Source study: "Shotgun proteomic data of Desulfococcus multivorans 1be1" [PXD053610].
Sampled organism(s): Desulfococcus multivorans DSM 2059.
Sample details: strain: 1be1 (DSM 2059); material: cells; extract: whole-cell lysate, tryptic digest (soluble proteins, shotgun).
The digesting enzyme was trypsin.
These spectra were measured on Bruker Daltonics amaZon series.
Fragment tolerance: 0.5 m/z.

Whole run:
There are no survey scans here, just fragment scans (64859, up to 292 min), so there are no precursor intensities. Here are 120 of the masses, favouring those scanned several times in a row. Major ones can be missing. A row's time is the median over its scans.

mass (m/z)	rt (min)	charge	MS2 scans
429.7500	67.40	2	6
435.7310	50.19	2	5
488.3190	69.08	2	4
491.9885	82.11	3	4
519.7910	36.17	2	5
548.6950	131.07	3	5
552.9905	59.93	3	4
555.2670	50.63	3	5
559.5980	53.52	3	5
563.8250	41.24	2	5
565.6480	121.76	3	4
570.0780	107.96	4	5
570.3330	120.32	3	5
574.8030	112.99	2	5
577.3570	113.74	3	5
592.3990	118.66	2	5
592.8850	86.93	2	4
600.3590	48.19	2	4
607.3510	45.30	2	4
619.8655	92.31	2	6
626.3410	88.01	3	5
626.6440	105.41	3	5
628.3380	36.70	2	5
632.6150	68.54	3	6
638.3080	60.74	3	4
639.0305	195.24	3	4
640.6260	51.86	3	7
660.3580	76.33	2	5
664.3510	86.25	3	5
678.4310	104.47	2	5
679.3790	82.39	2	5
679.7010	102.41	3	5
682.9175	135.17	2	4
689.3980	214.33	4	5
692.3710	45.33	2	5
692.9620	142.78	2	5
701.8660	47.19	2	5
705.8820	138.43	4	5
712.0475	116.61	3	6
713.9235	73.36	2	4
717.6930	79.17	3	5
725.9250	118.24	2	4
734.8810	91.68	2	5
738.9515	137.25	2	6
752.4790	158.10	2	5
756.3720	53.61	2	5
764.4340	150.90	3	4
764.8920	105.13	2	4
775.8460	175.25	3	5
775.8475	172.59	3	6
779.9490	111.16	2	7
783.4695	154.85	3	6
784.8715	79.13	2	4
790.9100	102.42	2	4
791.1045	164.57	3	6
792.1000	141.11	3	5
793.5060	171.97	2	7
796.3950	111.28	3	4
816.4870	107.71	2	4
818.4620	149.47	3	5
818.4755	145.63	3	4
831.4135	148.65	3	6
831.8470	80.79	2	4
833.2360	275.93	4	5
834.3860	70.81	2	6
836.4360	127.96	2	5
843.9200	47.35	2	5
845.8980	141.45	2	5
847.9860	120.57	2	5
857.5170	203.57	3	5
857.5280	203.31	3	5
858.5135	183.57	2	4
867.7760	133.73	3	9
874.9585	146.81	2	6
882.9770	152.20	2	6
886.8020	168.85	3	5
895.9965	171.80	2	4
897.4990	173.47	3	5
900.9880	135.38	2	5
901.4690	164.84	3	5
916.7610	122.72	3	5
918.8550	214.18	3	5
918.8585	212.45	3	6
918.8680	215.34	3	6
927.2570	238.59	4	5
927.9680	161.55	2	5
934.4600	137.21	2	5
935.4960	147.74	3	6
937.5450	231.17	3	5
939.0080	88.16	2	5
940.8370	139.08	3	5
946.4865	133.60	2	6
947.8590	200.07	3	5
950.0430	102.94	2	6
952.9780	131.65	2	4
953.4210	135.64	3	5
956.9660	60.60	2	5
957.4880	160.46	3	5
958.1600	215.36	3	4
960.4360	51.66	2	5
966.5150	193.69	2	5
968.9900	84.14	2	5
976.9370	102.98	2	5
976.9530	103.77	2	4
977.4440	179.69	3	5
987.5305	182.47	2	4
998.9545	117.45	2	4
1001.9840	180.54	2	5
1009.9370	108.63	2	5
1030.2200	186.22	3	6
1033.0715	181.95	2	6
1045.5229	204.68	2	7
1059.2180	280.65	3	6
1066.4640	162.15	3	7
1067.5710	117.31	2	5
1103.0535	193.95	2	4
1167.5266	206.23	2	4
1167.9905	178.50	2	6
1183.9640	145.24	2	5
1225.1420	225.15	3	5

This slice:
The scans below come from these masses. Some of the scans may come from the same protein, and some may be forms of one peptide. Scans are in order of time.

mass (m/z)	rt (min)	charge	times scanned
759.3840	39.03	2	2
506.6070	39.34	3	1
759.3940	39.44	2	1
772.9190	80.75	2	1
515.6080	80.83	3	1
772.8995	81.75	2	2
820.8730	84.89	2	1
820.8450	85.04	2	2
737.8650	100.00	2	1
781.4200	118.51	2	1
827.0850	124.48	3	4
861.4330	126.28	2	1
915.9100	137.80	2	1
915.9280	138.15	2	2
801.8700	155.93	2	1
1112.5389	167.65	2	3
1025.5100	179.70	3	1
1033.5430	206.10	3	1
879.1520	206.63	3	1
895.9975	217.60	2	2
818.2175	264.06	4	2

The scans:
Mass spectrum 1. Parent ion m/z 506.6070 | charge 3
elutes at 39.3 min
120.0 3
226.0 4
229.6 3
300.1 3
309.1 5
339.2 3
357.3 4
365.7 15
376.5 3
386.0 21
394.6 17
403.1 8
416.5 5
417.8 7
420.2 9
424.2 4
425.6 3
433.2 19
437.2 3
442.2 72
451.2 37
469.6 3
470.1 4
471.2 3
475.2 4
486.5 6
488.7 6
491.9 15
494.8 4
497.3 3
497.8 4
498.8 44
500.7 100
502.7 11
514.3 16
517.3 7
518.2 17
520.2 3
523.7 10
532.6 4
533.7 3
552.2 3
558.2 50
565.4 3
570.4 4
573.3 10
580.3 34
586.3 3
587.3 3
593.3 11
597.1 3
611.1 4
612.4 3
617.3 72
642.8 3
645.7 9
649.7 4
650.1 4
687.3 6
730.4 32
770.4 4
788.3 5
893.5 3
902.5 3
Putative IDs: {"IDKDNTTIVDGAGAK": 0.99}
Peak annotations: 403.1 y5+, 518.2 y6+, 617.3 y7+, 309.1 y7++, 730.4 y8+, 365.7 y8++, 523.7 y11++, 645.7 y13++, 586.3 b5+, 687.3 b6+, 788.3 b7+, 394.6 b7++, 451.2 b8++, 558.2 b10++, 339.2 b3-H2O+, 442.2 b8-H2O++, 491.9 b9-H2O++

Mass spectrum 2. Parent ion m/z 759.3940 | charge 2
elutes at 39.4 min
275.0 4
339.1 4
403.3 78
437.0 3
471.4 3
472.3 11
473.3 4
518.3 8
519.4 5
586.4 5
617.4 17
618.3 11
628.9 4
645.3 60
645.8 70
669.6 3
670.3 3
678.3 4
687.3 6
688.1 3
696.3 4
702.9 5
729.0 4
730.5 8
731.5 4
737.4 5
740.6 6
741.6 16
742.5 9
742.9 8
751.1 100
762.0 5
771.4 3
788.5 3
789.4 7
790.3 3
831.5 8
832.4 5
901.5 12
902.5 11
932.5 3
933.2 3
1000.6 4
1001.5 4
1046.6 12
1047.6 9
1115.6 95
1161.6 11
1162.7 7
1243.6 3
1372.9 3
The same neutral mass as scan 1, at another charge and at about the same time. Recurring here: that scan's b5+, b6+, b7+, y5+, y6+, y7+, y8+ and y13++.
Putative IDs: {"IDKDNTTIVDGAGAK": 0.99}
Peak annotations: 403.3 y5+, 518.3 y6+, 617.4 y7+, 730.5 y8+, 831.5 y9+, 932.5 y10+, 1046.6 y11+, 1161.6 y12+, 645.8 y13++, 702.9 y14++, 472.3 b4+, 586.4 b5+, 687.3 b6+, 788.5 b7+, 901.5 b8+, 1000.6 b9+, 1115.6 b10+, 1243.6 b12+, 670.3 b6-NH3+, 771.4 b7-NH3+, 473.3 b4+ M+1, 688.1 b6+ M+1, 731.5 y8+ M+1, 832.4 y9+ M+1, 1047.6 y11+ M+1, 1162.7 y12+ M+1

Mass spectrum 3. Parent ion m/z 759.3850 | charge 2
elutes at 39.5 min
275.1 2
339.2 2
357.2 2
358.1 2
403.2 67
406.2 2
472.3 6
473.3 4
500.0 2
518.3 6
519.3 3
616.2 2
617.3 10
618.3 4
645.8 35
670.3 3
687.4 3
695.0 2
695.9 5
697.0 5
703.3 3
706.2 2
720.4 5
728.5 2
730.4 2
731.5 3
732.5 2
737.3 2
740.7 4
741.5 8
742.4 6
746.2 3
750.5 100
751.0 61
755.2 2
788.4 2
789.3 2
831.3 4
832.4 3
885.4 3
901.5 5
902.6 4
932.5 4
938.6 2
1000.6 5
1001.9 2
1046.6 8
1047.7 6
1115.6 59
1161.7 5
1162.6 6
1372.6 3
Same precursor as scan 2 and at about the same time. Shared peaks include that scan's b10+, y5+, y6+, y7+, y8+, y10+, y11+ and y12+.
Putative IDs: {"IDKDNTTIVDGAGAK": 0.99}
Peak annotations: 275.1 y3+, 403.2 y5+, 518.3 y6+, 617.3 y7+, 730.4 y8+, 932.5 y10+, 1046.6 y11+, 1161.7 y12+, 357.2 b3+, 472.3 b4+, 687.4 b6+, 788.4 b7+, 901.5 b8+, 1000.6 b9+, 1115.6 b10+, 339.2 b3-H2O+, 670.3 b6-NH3+, 750.5 parent-H2O++, 618.3 y7+ M+1, 1047.7 y11+ M+1

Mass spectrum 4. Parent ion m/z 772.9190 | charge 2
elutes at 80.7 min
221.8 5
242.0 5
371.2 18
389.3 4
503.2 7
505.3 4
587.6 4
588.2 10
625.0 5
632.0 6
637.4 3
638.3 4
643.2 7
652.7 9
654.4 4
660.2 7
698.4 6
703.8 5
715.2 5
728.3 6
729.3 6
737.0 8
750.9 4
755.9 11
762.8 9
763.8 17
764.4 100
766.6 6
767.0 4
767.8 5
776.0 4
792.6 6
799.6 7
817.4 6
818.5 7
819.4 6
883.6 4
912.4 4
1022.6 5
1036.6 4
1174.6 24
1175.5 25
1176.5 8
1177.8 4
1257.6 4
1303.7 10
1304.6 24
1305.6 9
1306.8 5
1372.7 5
Putative IDs: {"IKEPMEWQNTIR": 0.99}
Peak annotations: 389.3 y3+, 503.2 y4+, 817.4 y6+, 1174.6 y9+, 588.2 y9++, 1303.7 y10+, 652.7 y10++, 242.0 b2+, 371.2 b3+, 728.3 b6+, 1257.6 b10+, 763.8 parent-H2O++

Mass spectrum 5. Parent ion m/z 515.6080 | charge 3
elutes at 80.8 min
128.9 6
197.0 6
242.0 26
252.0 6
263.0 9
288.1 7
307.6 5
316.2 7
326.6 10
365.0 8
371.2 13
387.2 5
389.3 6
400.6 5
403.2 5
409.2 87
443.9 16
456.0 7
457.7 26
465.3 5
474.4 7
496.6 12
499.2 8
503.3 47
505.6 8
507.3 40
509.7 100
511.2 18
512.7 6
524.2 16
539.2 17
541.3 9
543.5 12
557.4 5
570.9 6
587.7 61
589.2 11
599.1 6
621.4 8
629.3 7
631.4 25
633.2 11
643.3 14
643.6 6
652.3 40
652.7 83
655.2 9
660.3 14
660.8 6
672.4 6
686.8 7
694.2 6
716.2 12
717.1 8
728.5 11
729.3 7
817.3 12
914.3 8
Same neutral mass as scan 4, in a different charge state and at about the same time. The peaks in common include scan 4's b2+, b3+, b6+, y3+, y4+, y6+, y9++ and y10++.
Putative IDs: {"IKEPMEWQNTIR": 0.99}
Peak annotations: 288.1 y2+, 389.3 y3+, 503.3 y4+, 631.4 y5+, 316.2 y5++, 817.3 y6+, 409.2 y6++, 539.2 y8++, 587.7 y9++, 652.7 y10++, 716.2 y11++, 242.0 b2+, 371.2 b3+, 728.5 b6+, 914.3 b7+, 457.7 b7++, 629.3 b10++, 643.3 y10-H2O++, 509.7 parent-H2O+++

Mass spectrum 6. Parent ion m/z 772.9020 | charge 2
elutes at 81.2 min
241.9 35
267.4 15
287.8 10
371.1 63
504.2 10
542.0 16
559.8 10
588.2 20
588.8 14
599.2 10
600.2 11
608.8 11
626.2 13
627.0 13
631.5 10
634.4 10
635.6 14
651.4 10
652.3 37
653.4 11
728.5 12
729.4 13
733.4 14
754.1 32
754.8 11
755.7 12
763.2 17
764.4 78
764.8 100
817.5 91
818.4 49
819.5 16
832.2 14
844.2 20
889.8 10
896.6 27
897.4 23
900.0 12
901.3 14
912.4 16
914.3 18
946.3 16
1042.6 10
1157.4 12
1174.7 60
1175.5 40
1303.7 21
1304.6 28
Same neutral mass as scan 5, at another charge and at about the same time. Shared peaks include scan 5's b2+, b3+, b6+, b7+, y6+ and y10++.
Putative IDs: {"IKEPMEWQNTIR": 0.99}
Peak annotations: 817.5 y6+, 946.3 y7+, 1174.7 y9+, 1303.7 y10+, 652.3 y10++, 241.9 b2+, 371.1 b3+, 599.2 b5+, 728.5 b6+, 914.3 b7+, 1042.6 b8+, 1157.4 y9-NH3+, 764.8 parent-NH3++, 818.4 y6+ M+1, 1175.5 y9+ M+1

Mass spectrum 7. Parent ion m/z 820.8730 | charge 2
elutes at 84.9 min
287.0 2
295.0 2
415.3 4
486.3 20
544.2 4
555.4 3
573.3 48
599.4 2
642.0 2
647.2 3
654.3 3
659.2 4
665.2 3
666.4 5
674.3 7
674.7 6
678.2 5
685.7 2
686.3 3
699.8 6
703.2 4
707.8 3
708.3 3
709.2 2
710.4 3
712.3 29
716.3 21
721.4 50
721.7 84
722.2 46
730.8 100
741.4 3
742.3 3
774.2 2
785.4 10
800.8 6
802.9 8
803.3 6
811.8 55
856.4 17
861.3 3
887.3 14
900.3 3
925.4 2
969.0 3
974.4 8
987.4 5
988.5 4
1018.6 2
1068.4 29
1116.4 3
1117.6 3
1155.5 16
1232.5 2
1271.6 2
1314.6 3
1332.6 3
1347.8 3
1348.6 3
Putative IDs: {"KGTGAASPADMEDDLY": 0.99}
Peak annotations: 295.0 y2+, 654.3 y5+, 785.4 y6+, 900.3 y7+, 1068.4 y9+, 1155.5 y10+, 415.3 b5+, 486.3 b6+, 573.3 b7+, 741.4 b9+, 856.4 b10+, 987.4 b11+, 1116.4 b12+, 730.8 b15++, 555.4 b7-H2O+, 721.4 b15-H2O++, 811.8 parent-H2O++, 988.5 b11+ M+1

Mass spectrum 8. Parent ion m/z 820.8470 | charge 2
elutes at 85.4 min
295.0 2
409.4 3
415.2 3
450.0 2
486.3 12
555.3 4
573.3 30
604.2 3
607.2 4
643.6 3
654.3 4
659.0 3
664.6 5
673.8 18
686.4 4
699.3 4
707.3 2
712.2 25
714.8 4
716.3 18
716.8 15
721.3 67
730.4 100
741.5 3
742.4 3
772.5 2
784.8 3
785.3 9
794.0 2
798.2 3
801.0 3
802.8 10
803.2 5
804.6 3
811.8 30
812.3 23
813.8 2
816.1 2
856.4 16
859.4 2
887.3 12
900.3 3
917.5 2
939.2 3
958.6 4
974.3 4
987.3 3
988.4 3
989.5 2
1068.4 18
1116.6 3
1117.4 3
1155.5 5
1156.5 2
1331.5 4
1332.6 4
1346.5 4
The same precursor as scan 7. Shared peaks include that scan's b11+, b12+, b15++, y5+, y6+, y7+, y9+ and y10+.
Putative IDs: {"KGTGAASPADMEDDLY": 0.99}
Peak annotations: 654.3 y5+, 785.3 y6+, 900.3 y7+, 1068.4 y9+, 1155.5 y10+, 415.2 b5+, 486.3 b6+, 573.3 b7+, 741.5 b9+, 856.4 b10+, 987.3 b11+, 1116.6 b12+, 1346.5 b14+, 673.8 b14++, 730.4 b15++, 555.3 b7-H2O+, 721.3 b15-H2O++, 811.8 parent-H2O++, 1117.4 b12+ M+1, 1156.5 y10+ M+1

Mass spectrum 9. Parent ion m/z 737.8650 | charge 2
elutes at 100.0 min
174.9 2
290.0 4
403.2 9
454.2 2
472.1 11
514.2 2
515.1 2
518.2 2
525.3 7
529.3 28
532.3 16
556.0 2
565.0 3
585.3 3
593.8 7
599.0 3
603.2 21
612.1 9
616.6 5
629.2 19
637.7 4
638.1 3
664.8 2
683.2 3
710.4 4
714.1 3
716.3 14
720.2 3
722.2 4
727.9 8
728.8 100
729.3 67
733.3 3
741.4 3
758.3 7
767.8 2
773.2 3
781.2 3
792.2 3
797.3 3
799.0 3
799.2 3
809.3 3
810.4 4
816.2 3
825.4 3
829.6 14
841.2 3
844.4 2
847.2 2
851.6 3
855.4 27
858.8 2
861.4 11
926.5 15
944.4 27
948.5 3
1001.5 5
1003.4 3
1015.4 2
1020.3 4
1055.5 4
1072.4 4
Putative IDs: {"QC(+57.02)NQDLLAELDR": 0.99}
Peak annotations: 290.0 y2+, 532.3 y4+, 603.2 y5+, 716.3 y6+, 829.6 y7+, 944.4 y8+, 515.1 y4-NH3+, 629.2 b5-NH3+, 855.4 b7-NH3+, 403.2 y3+ or b3+, 926.5 y8-H2O+ or b8-NH3+, 728.8 parent-H2O++

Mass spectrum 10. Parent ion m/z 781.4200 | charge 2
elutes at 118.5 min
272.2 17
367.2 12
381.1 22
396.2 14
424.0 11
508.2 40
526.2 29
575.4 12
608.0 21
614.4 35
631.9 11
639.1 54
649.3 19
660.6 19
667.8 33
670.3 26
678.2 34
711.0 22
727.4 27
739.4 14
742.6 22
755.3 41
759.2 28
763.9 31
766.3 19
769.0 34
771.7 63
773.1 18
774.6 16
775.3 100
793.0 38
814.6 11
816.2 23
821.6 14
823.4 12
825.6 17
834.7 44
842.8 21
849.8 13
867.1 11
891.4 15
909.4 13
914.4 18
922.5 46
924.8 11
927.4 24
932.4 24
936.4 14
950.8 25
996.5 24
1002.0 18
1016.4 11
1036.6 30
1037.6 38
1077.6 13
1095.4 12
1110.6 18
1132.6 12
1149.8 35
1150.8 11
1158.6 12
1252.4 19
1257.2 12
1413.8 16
Putative IDs: {"EVAILNDQLNASFK": 0.99}
Peak annotations: 381.1 y3+, 922.5 y8+, 1036.6 y9+, 1149.8 y10+, 575.4 y10++, 631.9 y11++, 667.8 y12++, 526.2 b5+, 755.3 b7+, 996.5 b9+, 1110.6 b10+, 1132.6 y10-NH3+, 508.2 b5-H2O+, 272.2 a3+, 1150.8 y10+ M+1

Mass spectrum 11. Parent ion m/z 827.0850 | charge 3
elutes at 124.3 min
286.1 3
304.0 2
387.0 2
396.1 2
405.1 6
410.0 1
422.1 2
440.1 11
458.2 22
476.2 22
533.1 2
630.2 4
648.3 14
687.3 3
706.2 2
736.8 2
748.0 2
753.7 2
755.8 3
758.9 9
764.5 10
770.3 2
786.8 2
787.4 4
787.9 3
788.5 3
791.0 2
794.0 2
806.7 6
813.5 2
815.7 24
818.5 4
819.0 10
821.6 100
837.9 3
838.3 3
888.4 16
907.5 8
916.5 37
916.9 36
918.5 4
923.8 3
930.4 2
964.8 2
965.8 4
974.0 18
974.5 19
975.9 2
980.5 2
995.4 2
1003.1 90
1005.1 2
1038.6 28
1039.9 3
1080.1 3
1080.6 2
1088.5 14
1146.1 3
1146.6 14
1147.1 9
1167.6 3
Putative IDs: {"TSDTAGDGTTTATVLAQAIYAEGHK": 0.90}
Peak annotations: 888.4 y8+, 916.5 y18++, 974.0 y19++, 1088.5 y22++, 1146.1 y23++, 764.5 y23+++, 405.1 b4+, 476.2 b5+, 648.3 b7+, 286.1 b3-H2O+, 458.2 b5-H2O+, 980.5 a11+, 907.5 b10+ or y18-H2O++

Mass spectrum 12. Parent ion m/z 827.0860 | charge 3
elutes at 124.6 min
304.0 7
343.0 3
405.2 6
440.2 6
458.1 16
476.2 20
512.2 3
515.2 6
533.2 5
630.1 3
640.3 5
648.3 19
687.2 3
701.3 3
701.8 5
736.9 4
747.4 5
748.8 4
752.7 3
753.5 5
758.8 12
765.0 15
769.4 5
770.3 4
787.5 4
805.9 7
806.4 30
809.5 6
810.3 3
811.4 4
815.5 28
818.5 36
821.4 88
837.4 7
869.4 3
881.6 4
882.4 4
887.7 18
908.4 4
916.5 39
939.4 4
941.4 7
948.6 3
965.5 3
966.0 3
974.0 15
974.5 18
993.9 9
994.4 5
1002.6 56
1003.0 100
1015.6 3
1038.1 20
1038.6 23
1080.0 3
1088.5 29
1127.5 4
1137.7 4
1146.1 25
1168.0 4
Same precursor as scan 11 and at about the same time. The peaks in common include that scan's b4+, b5+, b7+, y18++, y22++ and y23++.
Putative IDs: {"TSDTAGDGTTTATVLAQAIYAEGHK": 0.90}
Peak annotations: 837.4 y16++, 916.5 y18++, 974.5 y19++, 1003.0 y20++, 1038.1 y21++, 1088.5 y22++, 1146.1 y23++, 304.0 b3+, 405.2 b4+, 476.2 b5+, 533.2 b6+, 648.3 b7+, 806.4 b9+, 640.3 b14++, 458.1 b5-H2O+, 515.2 b6-H2O+, 993.9 y20-H2O++ or y20-NH3++, 821.4 parent-H2O+++

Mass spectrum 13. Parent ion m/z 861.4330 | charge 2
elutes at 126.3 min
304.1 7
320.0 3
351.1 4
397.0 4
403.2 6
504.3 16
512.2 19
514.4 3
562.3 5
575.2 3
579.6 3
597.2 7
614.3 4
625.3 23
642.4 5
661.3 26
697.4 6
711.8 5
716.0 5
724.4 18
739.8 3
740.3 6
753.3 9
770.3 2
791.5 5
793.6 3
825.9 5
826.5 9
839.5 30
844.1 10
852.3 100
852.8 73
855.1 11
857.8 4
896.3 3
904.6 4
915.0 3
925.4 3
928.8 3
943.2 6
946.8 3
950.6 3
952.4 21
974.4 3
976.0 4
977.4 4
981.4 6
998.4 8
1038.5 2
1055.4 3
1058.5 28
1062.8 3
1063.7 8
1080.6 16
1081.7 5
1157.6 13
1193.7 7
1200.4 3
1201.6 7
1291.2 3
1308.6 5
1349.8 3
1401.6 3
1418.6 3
Putative IDs: {"QDGIDIQIDGYTVER": 0.99}
Peak annotations: 304.1 y2+, 403.2 y3+, 504.3 y4+, 724.4 y6+, 839.5 y7+, 952.4 y8+, 1080.6 y9+, 1193.7 y10+, 1308.6 y11+, 642.4 b6+, 770.3 b7+, 998.4 b9+, 1055.4 b10+, 1418.6 b13+, 397.0 b4-NH3+, 512.2 b5-NH3+, 625.3 b6-NH3+, 753.3 b7-NH3+, 981.4 b9-NH3+, 1038.5 b10-NH3+, 1201.6 b11-NH3+, 1401.6 b13-NH3+, 614.3 a6+, 852.3 parent-H2O++, 1081.7 y9+ M+1

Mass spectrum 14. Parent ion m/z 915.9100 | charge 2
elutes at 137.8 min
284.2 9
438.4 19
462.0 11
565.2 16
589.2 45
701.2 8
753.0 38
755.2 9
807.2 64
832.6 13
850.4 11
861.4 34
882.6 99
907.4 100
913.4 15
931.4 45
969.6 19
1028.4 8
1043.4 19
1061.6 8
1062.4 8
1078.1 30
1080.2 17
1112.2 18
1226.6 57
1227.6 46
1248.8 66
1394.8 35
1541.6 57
Putative IDs: {"SMATTLNMVEGMQFDR": 0.99}
Peak annotations: 565.2 y4+, 753.0 y6+, 882.6 y7+, 1112.2 y9+, 1226.6 y10+, 1541.6 y13+, 807.2 y14++, 850.4 b8+, 701.2 b7-H2O+, 931.4 b9-H2O+, 1061.6 b10-NH3+, 1227.6 y10+ M+1

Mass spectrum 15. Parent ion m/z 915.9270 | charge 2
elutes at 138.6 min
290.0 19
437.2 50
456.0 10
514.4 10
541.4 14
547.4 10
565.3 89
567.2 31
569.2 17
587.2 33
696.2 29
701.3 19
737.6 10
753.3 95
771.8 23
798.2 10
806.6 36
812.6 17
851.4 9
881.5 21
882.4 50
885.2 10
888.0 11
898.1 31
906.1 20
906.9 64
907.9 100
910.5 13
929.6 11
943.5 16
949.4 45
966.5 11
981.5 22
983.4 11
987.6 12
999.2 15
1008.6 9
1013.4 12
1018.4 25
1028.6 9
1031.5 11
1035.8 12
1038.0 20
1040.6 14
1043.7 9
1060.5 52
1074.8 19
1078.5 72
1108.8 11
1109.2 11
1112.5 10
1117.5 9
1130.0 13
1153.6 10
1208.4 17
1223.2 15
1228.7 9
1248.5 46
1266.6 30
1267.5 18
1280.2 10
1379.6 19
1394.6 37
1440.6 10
Same precursor as scan 14. The peaks in common include scan 14's y4+, y6+, y7+ and y9+.
Putative IDs: {"SMATTLNMVEGMQFDR": 0.99}
Peak annotations: 437.2 y3+, 565.3 y4+, 696.2 y5+, 753.3 y6+, 882.4 y7+, 981.5 y8+, 1112.5 y9+, 1440.6 y12+, 949.4 b9+, 1078.5 b10+, 1266.6 b12+, 1394.6 b13+, 587.2 b6-H2O+, 701.3 b7-H2O+, 1060.5 b10-H2O+, 1117.5 b11-H2O+, 1248.5 b12-H2O+, 290.0 b3+ or y2+, 906.9 parent-H2O++, 1267.5 b12+ M+1

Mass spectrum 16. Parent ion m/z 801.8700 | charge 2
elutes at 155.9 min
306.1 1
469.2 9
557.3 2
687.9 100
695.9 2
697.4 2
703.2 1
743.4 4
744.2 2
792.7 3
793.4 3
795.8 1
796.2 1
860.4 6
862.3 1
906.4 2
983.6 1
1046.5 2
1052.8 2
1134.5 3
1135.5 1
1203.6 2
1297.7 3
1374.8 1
Putative IDs: {"DIPC(+57.02)AWYDIYMR": 0.99}
Peak annotations: 469.2 y3+, 697.4 y5+, 860.4 y6+, 687.9 y10++, 557.3 b5+, 743.4 b6+, 906.4 b7+, 1134.5 b9+, 1297.7 b10+, 792.7 parent-H2O++, 744.2 b6+ M+1, 1135.5 b9+ M+1

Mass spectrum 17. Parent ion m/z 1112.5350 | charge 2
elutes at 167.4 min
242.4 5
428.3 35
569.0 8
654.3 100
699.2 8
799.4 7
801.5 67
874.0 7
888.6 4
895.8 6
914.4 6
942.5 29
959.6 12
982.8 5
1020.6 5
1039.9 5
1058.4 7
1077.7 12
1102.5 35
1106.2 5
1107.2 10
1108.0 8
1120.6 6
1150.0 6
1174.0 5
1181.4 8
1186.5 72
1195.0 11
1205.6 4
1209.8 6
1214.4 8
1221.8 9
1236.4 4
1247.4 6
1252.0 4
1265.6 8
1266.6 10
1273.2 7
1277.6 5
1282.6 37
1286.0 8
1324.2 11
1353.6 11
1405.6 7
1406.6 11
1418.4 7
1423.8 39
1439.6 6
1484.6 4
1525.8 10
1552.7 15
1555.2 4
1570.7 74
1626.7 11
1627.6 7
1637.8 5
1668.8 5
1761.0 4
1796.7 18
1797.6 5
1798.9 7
Putative IDs: {"IIELETGWYC(+57.02)SAFPEPALK": 0.90}
Peak annotations: 428.3 y4+, 654.3 y6+, 801.5 y7+, 959.6 y9+, 1282.6 y11+, 1525.8 y13+, 1626.7 y14+, 942.5 b8+, 1265.6 b10+, 1423.8 b12+, 1570.7 b13+, 1796.7 b15+, 1102.5 y10-NH3+, 1405.6 b12-H2O+, 1406.6 b12-NH3+, 1552.7 b13-H2O+, 914.4 a8+, 1627.6 y14+ M+1, 1797.6 b15+ M+1

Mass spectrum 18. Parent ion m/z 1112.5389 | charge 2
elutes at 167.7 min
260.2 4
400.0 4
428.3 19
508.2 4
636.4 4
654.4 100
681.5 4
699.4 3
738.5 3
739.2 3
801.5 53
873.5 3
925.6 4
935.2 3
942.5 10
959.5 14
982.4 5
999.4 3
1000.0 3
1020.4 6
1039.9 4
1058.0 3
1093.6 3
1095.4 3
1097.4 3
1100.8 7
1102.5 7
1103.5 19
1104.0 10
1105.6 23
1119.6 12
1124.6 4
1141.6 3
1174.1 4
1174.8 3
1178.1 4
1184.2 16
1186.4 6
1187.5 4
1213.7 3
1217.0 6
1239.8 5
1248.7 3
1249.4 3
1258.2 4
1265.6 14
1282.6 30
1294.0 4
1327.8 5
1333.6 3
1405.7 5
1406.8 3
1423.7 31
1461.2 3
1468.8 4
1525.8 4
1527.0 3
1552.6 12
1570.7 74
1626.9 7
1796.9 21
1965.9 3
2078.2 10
The same precursor as scan 17 and at about the same time. Shared peaks include scan 17's b15+, y4+, y6+, y7+, y9+, y11+, y13+ and y14+.
Putative IDs: {"IIELETGWYC(+57.02)SAFPEPALK": 0.99}
Peak annotations: 260.2 y2+, 428.3 y4+, 654.4 y6+, 801.5 y7+, 959.5 y9+, 1119.6 y10+, 1282.6 y11+, 1468.8 y12+, 1525.8 y13+, 1626.9 y14+, 935.2 y16++, 999.4 y17++, 699.4 b6+, 942.5 b8+, 1105.6 b9+, 1265.6 b10+, 1423.7 b12+, 1570.7 b13+, 1796.9 b15+, 2078.2 b18+, 636.4 y6-H2O+, 1102.5 y10-NH3+, 681.5 b6-H2O+, 738.5 b7-H2O+, 1405.7 b12-H2O+, 1552.6 b13-H2O+, 1103.5 parent-H2O++, 1406.8 b12-H2O+ M+1

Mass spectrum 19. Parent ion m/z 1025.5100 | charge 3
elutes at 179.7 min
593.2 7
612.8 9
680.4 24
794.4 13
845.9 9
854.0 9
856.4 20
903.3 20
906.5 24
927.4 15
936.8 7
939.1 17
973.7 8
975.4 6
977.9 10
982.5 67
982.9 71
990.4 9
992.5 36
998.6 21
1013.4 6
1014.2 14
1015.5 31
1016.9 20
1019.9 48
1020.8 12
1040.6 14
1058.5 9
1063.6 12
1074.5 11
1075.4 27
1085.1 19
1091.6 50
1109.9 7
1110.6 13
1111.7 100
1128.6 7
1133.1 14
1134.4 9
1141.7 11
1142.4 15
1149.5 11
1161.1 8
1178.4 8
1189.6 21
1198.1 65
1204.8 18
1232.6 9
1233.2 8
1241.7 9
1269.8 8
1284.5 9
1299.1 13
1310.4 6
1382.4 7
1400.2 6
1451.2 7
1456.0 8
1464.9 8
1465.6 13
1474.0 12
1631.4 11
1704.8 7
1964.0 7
Putative IDs: {"GKNEISQVAAISANNDEEIGQLISDAMEK": 0.99}
Peak annotations: 593.2 y5+, 680.4 y6+, 906.5 y8+, 1091.6 y10+, 1204.8 y11+, 903.3 y16++, 939.1 y17++, 1964.0 y18+, 982.9 y18++, 1109.9 y21++, 856.4 b8+, 998.6 b10+, 1111.7 b11+, 1269.8 b13+, 992.5 b19++, 1085.1 b21++, 1141.7 b22++, 1198.1 b23++, 1299.1 b25++, 1400.2 b27++, 1464.9 b28++, 973.7 y18-H2O++, 1232.6 b24-H2O++, 1074.5 y20++ or y10-NH3+, 1241.7 b24++ or a13+, 1019.9 parent-H2O+++

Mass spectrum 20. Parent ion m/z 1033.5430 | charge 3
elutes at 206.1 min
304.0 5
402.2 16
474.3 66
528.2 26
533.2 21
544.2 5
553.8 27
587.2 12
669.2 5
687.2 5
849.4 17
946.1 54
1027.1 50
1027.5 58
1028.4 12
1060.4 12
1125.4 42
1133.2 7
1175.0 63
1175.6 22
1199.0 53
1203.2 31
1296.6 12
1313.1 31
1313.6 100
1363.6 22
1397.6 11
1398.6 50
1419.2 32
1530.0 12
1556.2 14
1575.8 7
Putative IDs: {"FPQTPVYPAIN(+0.98)TMFIGVDKEVGIFEER": 0.45, "FPQTPVYPAINTMFIGVDKEVGIFEER via the M+1 peak": 0.45, "another sequence or form": 0.10}
The extra dalton could be deamidation or an isotope peak.
Peak annotations (best match): 304.0 y2+, 849.4 y7+, 553.8 y9++, 1313.1 y23++, 1363.6 y24++, 474.3 b4+, 1125.4 b20++, 1175.0 b21++, 1398.6 b25++, 1027.5 parent-H2O+++

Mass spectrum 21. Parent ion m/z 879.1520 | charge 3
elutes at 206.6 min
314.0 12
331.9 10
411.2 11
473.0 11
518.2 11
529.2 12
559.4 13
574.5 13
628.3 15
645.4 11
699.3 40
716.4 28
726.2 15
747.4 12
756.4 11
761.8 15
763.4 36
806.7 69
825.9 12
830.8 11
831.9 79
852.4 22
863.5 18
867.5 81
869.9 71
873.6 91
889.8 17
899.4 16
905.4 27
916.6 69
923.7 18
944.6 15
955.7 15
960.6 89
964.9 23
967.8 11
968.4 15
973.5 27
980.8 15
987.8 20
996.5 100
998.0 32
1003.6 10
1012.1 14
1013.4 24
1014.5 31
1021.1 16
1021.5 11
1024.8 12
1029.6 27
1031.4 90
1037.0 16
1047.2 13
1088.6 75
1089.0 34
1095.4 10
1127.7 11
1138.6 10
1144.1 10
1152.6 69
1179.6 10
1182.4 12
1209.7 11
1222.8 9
Putative IDs: {"FALQNAASVAGLMLTTEAMITEKPK": 0.90}
Peak annotations: 831.9 y15++, 867.5 y16++, 960.6 y18++, 996.5 y19++, 1031.4 y20++, 1088.6 y21++, 726.2 y21+++, 1152.6 y22++, 806.7 y23+++, 645.4 b6+, 716.4 b7+, 973.5 b10+, 1029.6 y9-NH3+, 628.3 b6-NH3+, 699.3 b7-NH3+, 1013.4 b11-NH3+, 574.5 y10++ or b5+

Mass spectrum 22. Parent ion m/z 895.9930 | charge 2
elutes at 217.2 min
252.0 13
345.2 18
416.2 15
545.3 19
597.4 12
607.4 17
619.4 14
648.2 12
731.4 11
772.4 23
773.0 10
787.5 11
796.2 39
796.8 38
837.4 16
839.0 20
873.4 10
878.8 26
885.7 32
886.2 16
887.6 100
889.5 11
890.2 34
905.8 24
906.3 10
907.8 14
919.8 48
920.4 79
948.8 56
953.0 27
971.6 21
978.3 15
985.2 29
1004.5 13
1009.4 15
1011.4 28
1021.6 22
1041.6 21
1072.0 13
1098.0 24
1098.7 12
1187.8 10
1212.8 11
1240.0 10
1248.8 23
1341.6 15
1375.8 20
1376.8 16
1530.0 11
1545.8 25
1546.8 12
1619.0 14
Putative IDs: {"ISHLQDLVNLLEAVAR": 0.99}
Peak annotations: 345.2 y3+, 416.2 y4+, 545.3 y5+, 885.7 y8+, 1212.8 y11+, 796.2 y14++, 906.3 b8+, 1375.8 b12+, 1545.8 b14+, 889.5 b8-NH3+, 1376.8 b12+ M+1, 1546.8 b14+ M+1

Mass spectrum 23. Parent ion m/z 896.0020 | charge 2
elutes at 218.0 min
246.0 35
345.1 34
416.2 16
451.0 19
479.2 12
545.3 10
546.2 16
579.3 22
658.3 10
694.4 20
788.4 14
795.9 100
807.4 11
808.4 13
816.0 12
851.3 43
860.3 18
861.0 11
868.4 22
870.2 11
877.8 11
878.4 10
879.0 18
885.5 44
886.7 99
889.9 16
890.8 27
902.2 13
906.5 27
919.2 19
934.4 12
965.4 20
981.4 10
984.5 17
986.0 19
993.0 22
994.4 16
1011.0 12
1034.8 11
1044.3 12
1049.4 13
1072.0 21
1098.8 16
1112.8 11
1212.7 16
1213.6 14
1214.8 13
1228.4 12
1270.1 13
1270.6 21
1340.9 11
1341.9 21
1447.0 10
The same precursor as scan 22. The peaks in common include that scan's b8+, y3+, y4+, y5+, y8+, y11+ and y14++.
Putative IDs: {"ISHLQDLVNLLEAVAR": 0.99}
Peak annotations: 246.0 y2+, 345.1 y3+, 416.2 y4+, 545.3 y5+, 658.3 y6+, 885.5 y8+, 984.5 y9+, 1212.7 y11+, 1340.9 y12+, 795.9 y14++, 451.0 b4+, 579.3 b5+, 694.4 b6+, 807.4 b7+, 906.5 b8+, 868.4 y8-NH3+, 886.7 parent-H2O++, 1213.6 y11+ M+1

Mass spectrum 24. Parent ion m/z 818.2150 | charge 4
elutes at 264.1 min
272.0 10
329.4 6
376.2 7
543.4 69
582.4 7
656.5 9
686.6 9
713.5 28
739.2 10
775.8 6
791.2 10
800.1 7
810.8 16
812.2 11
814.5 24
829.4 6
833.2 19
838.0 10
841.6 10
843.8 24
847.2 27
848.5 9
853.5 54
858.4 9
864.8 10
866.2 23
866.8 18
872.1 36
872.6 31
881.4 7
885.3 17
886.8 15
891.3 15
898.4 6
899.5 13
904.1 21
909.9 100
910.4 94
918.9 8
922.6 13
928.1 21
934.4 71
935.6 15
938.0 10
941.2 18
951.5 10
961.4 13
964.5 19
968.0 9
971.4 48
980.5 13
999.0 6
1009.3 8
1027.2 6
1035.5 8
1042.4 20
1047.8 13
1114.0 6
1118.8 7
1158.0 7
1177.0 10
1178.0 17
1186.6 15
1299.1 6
Putative IDs: unassigned

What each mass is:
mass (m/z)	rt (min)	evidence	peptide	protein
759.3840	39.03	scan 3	IDKDNTTIVDGAGAK	groEL
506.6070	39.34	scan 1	IDKDNTTIVDGAGAK	groEL
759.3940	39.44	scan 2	IDKDNTTIVDGAGAK	groEL
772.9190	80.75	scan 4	IKEPMEWQNTIR	Methylene-tetrahydrofolate reductase domain-containing protein (S7UJP4)
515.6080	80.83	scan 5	IKEPMEWQNTIR	Methylene-tetrahydrofolate reductase domain-containing protein (S7UJP4)
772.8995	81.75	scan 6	IKEPMEWQNTIR	Methylene-tetrahydrofolate reductase domain-containing protein (S7UJP4)
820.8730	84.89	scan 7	KGTGAASPADMEDDLY	groEL
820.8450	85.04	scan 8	KGTGAASPADMEDDLY	groEL
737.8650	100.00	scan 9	QC(+57.02)NQDLLAELDR	Methylene-tetrahydrofolate reductase domain-containing protein (S7UJP4)
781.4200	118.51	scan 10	EVAILNDQLNASFK	Methylene-tetrahydrofolate reductase domain-containing protein (S7UJP4)
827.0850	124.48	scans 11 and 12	TSDTAGDGTTTATVLAQAIYAEGHK	groEL
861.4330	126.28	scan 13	QDGIDIQIDGYTVER	Methylene-tetrahydrofolate reductase domain-containing protein (S7UJP4)
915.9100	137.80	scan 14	SMATTLNMVEGMQFDR	groEL
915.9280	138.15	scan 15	SMATTLNMVEGMQFDR	groEL
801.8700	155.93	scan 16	DIPC(+57.02)AWYDIYMR	Methylene-tetrahydrofolate reductase domain-containing protein (S7UJP4)
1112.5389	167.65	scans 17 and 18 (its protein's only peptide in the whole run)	IIELETGWYC(+57.02)SAFPEPALK	Uncharacterized protein (S7TP13) (rests on one peptide)
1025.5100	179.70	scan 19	GKNEISQVAAISANNDEEIGQLISDAMEK	groEL
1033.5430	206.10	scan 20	FPQTPVYPAIN(+0.98)TMFIGVDKEVGIFEER (uncertain)	Methylene-tetrahydrofolate reductase domain-containing protein (S7UJP4)
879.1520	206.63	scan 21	FALQNAASVAGLMLTTEAMITEKPK	groEL
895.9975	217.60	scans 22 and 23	ISHLQDLVNLLEAVAR	groEL
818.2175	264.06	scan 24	unknown	-

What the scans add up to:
- Scans 1, 2, 3, 7, 8, 11, 12, 14, 15, 19, 21, 22 and 23: 7 peptides of Chaperonin GroEL (groEL, S7TTN3). These scans cover residues 81-105, 140-168, 182-197, 227-242, 325-339, 501-525 and 528-543 of its 543 residues.
- Scans 4, 5, 6, 9, 10, 13, 16 and 20: 6 peptides of Methylene-tetrahydrofolate reductase domain-containing protein (dsmv_3493, S7UJP4). These scans cover residues 41-81, 105-131, 174-185 and 198-209 of its 235 residues.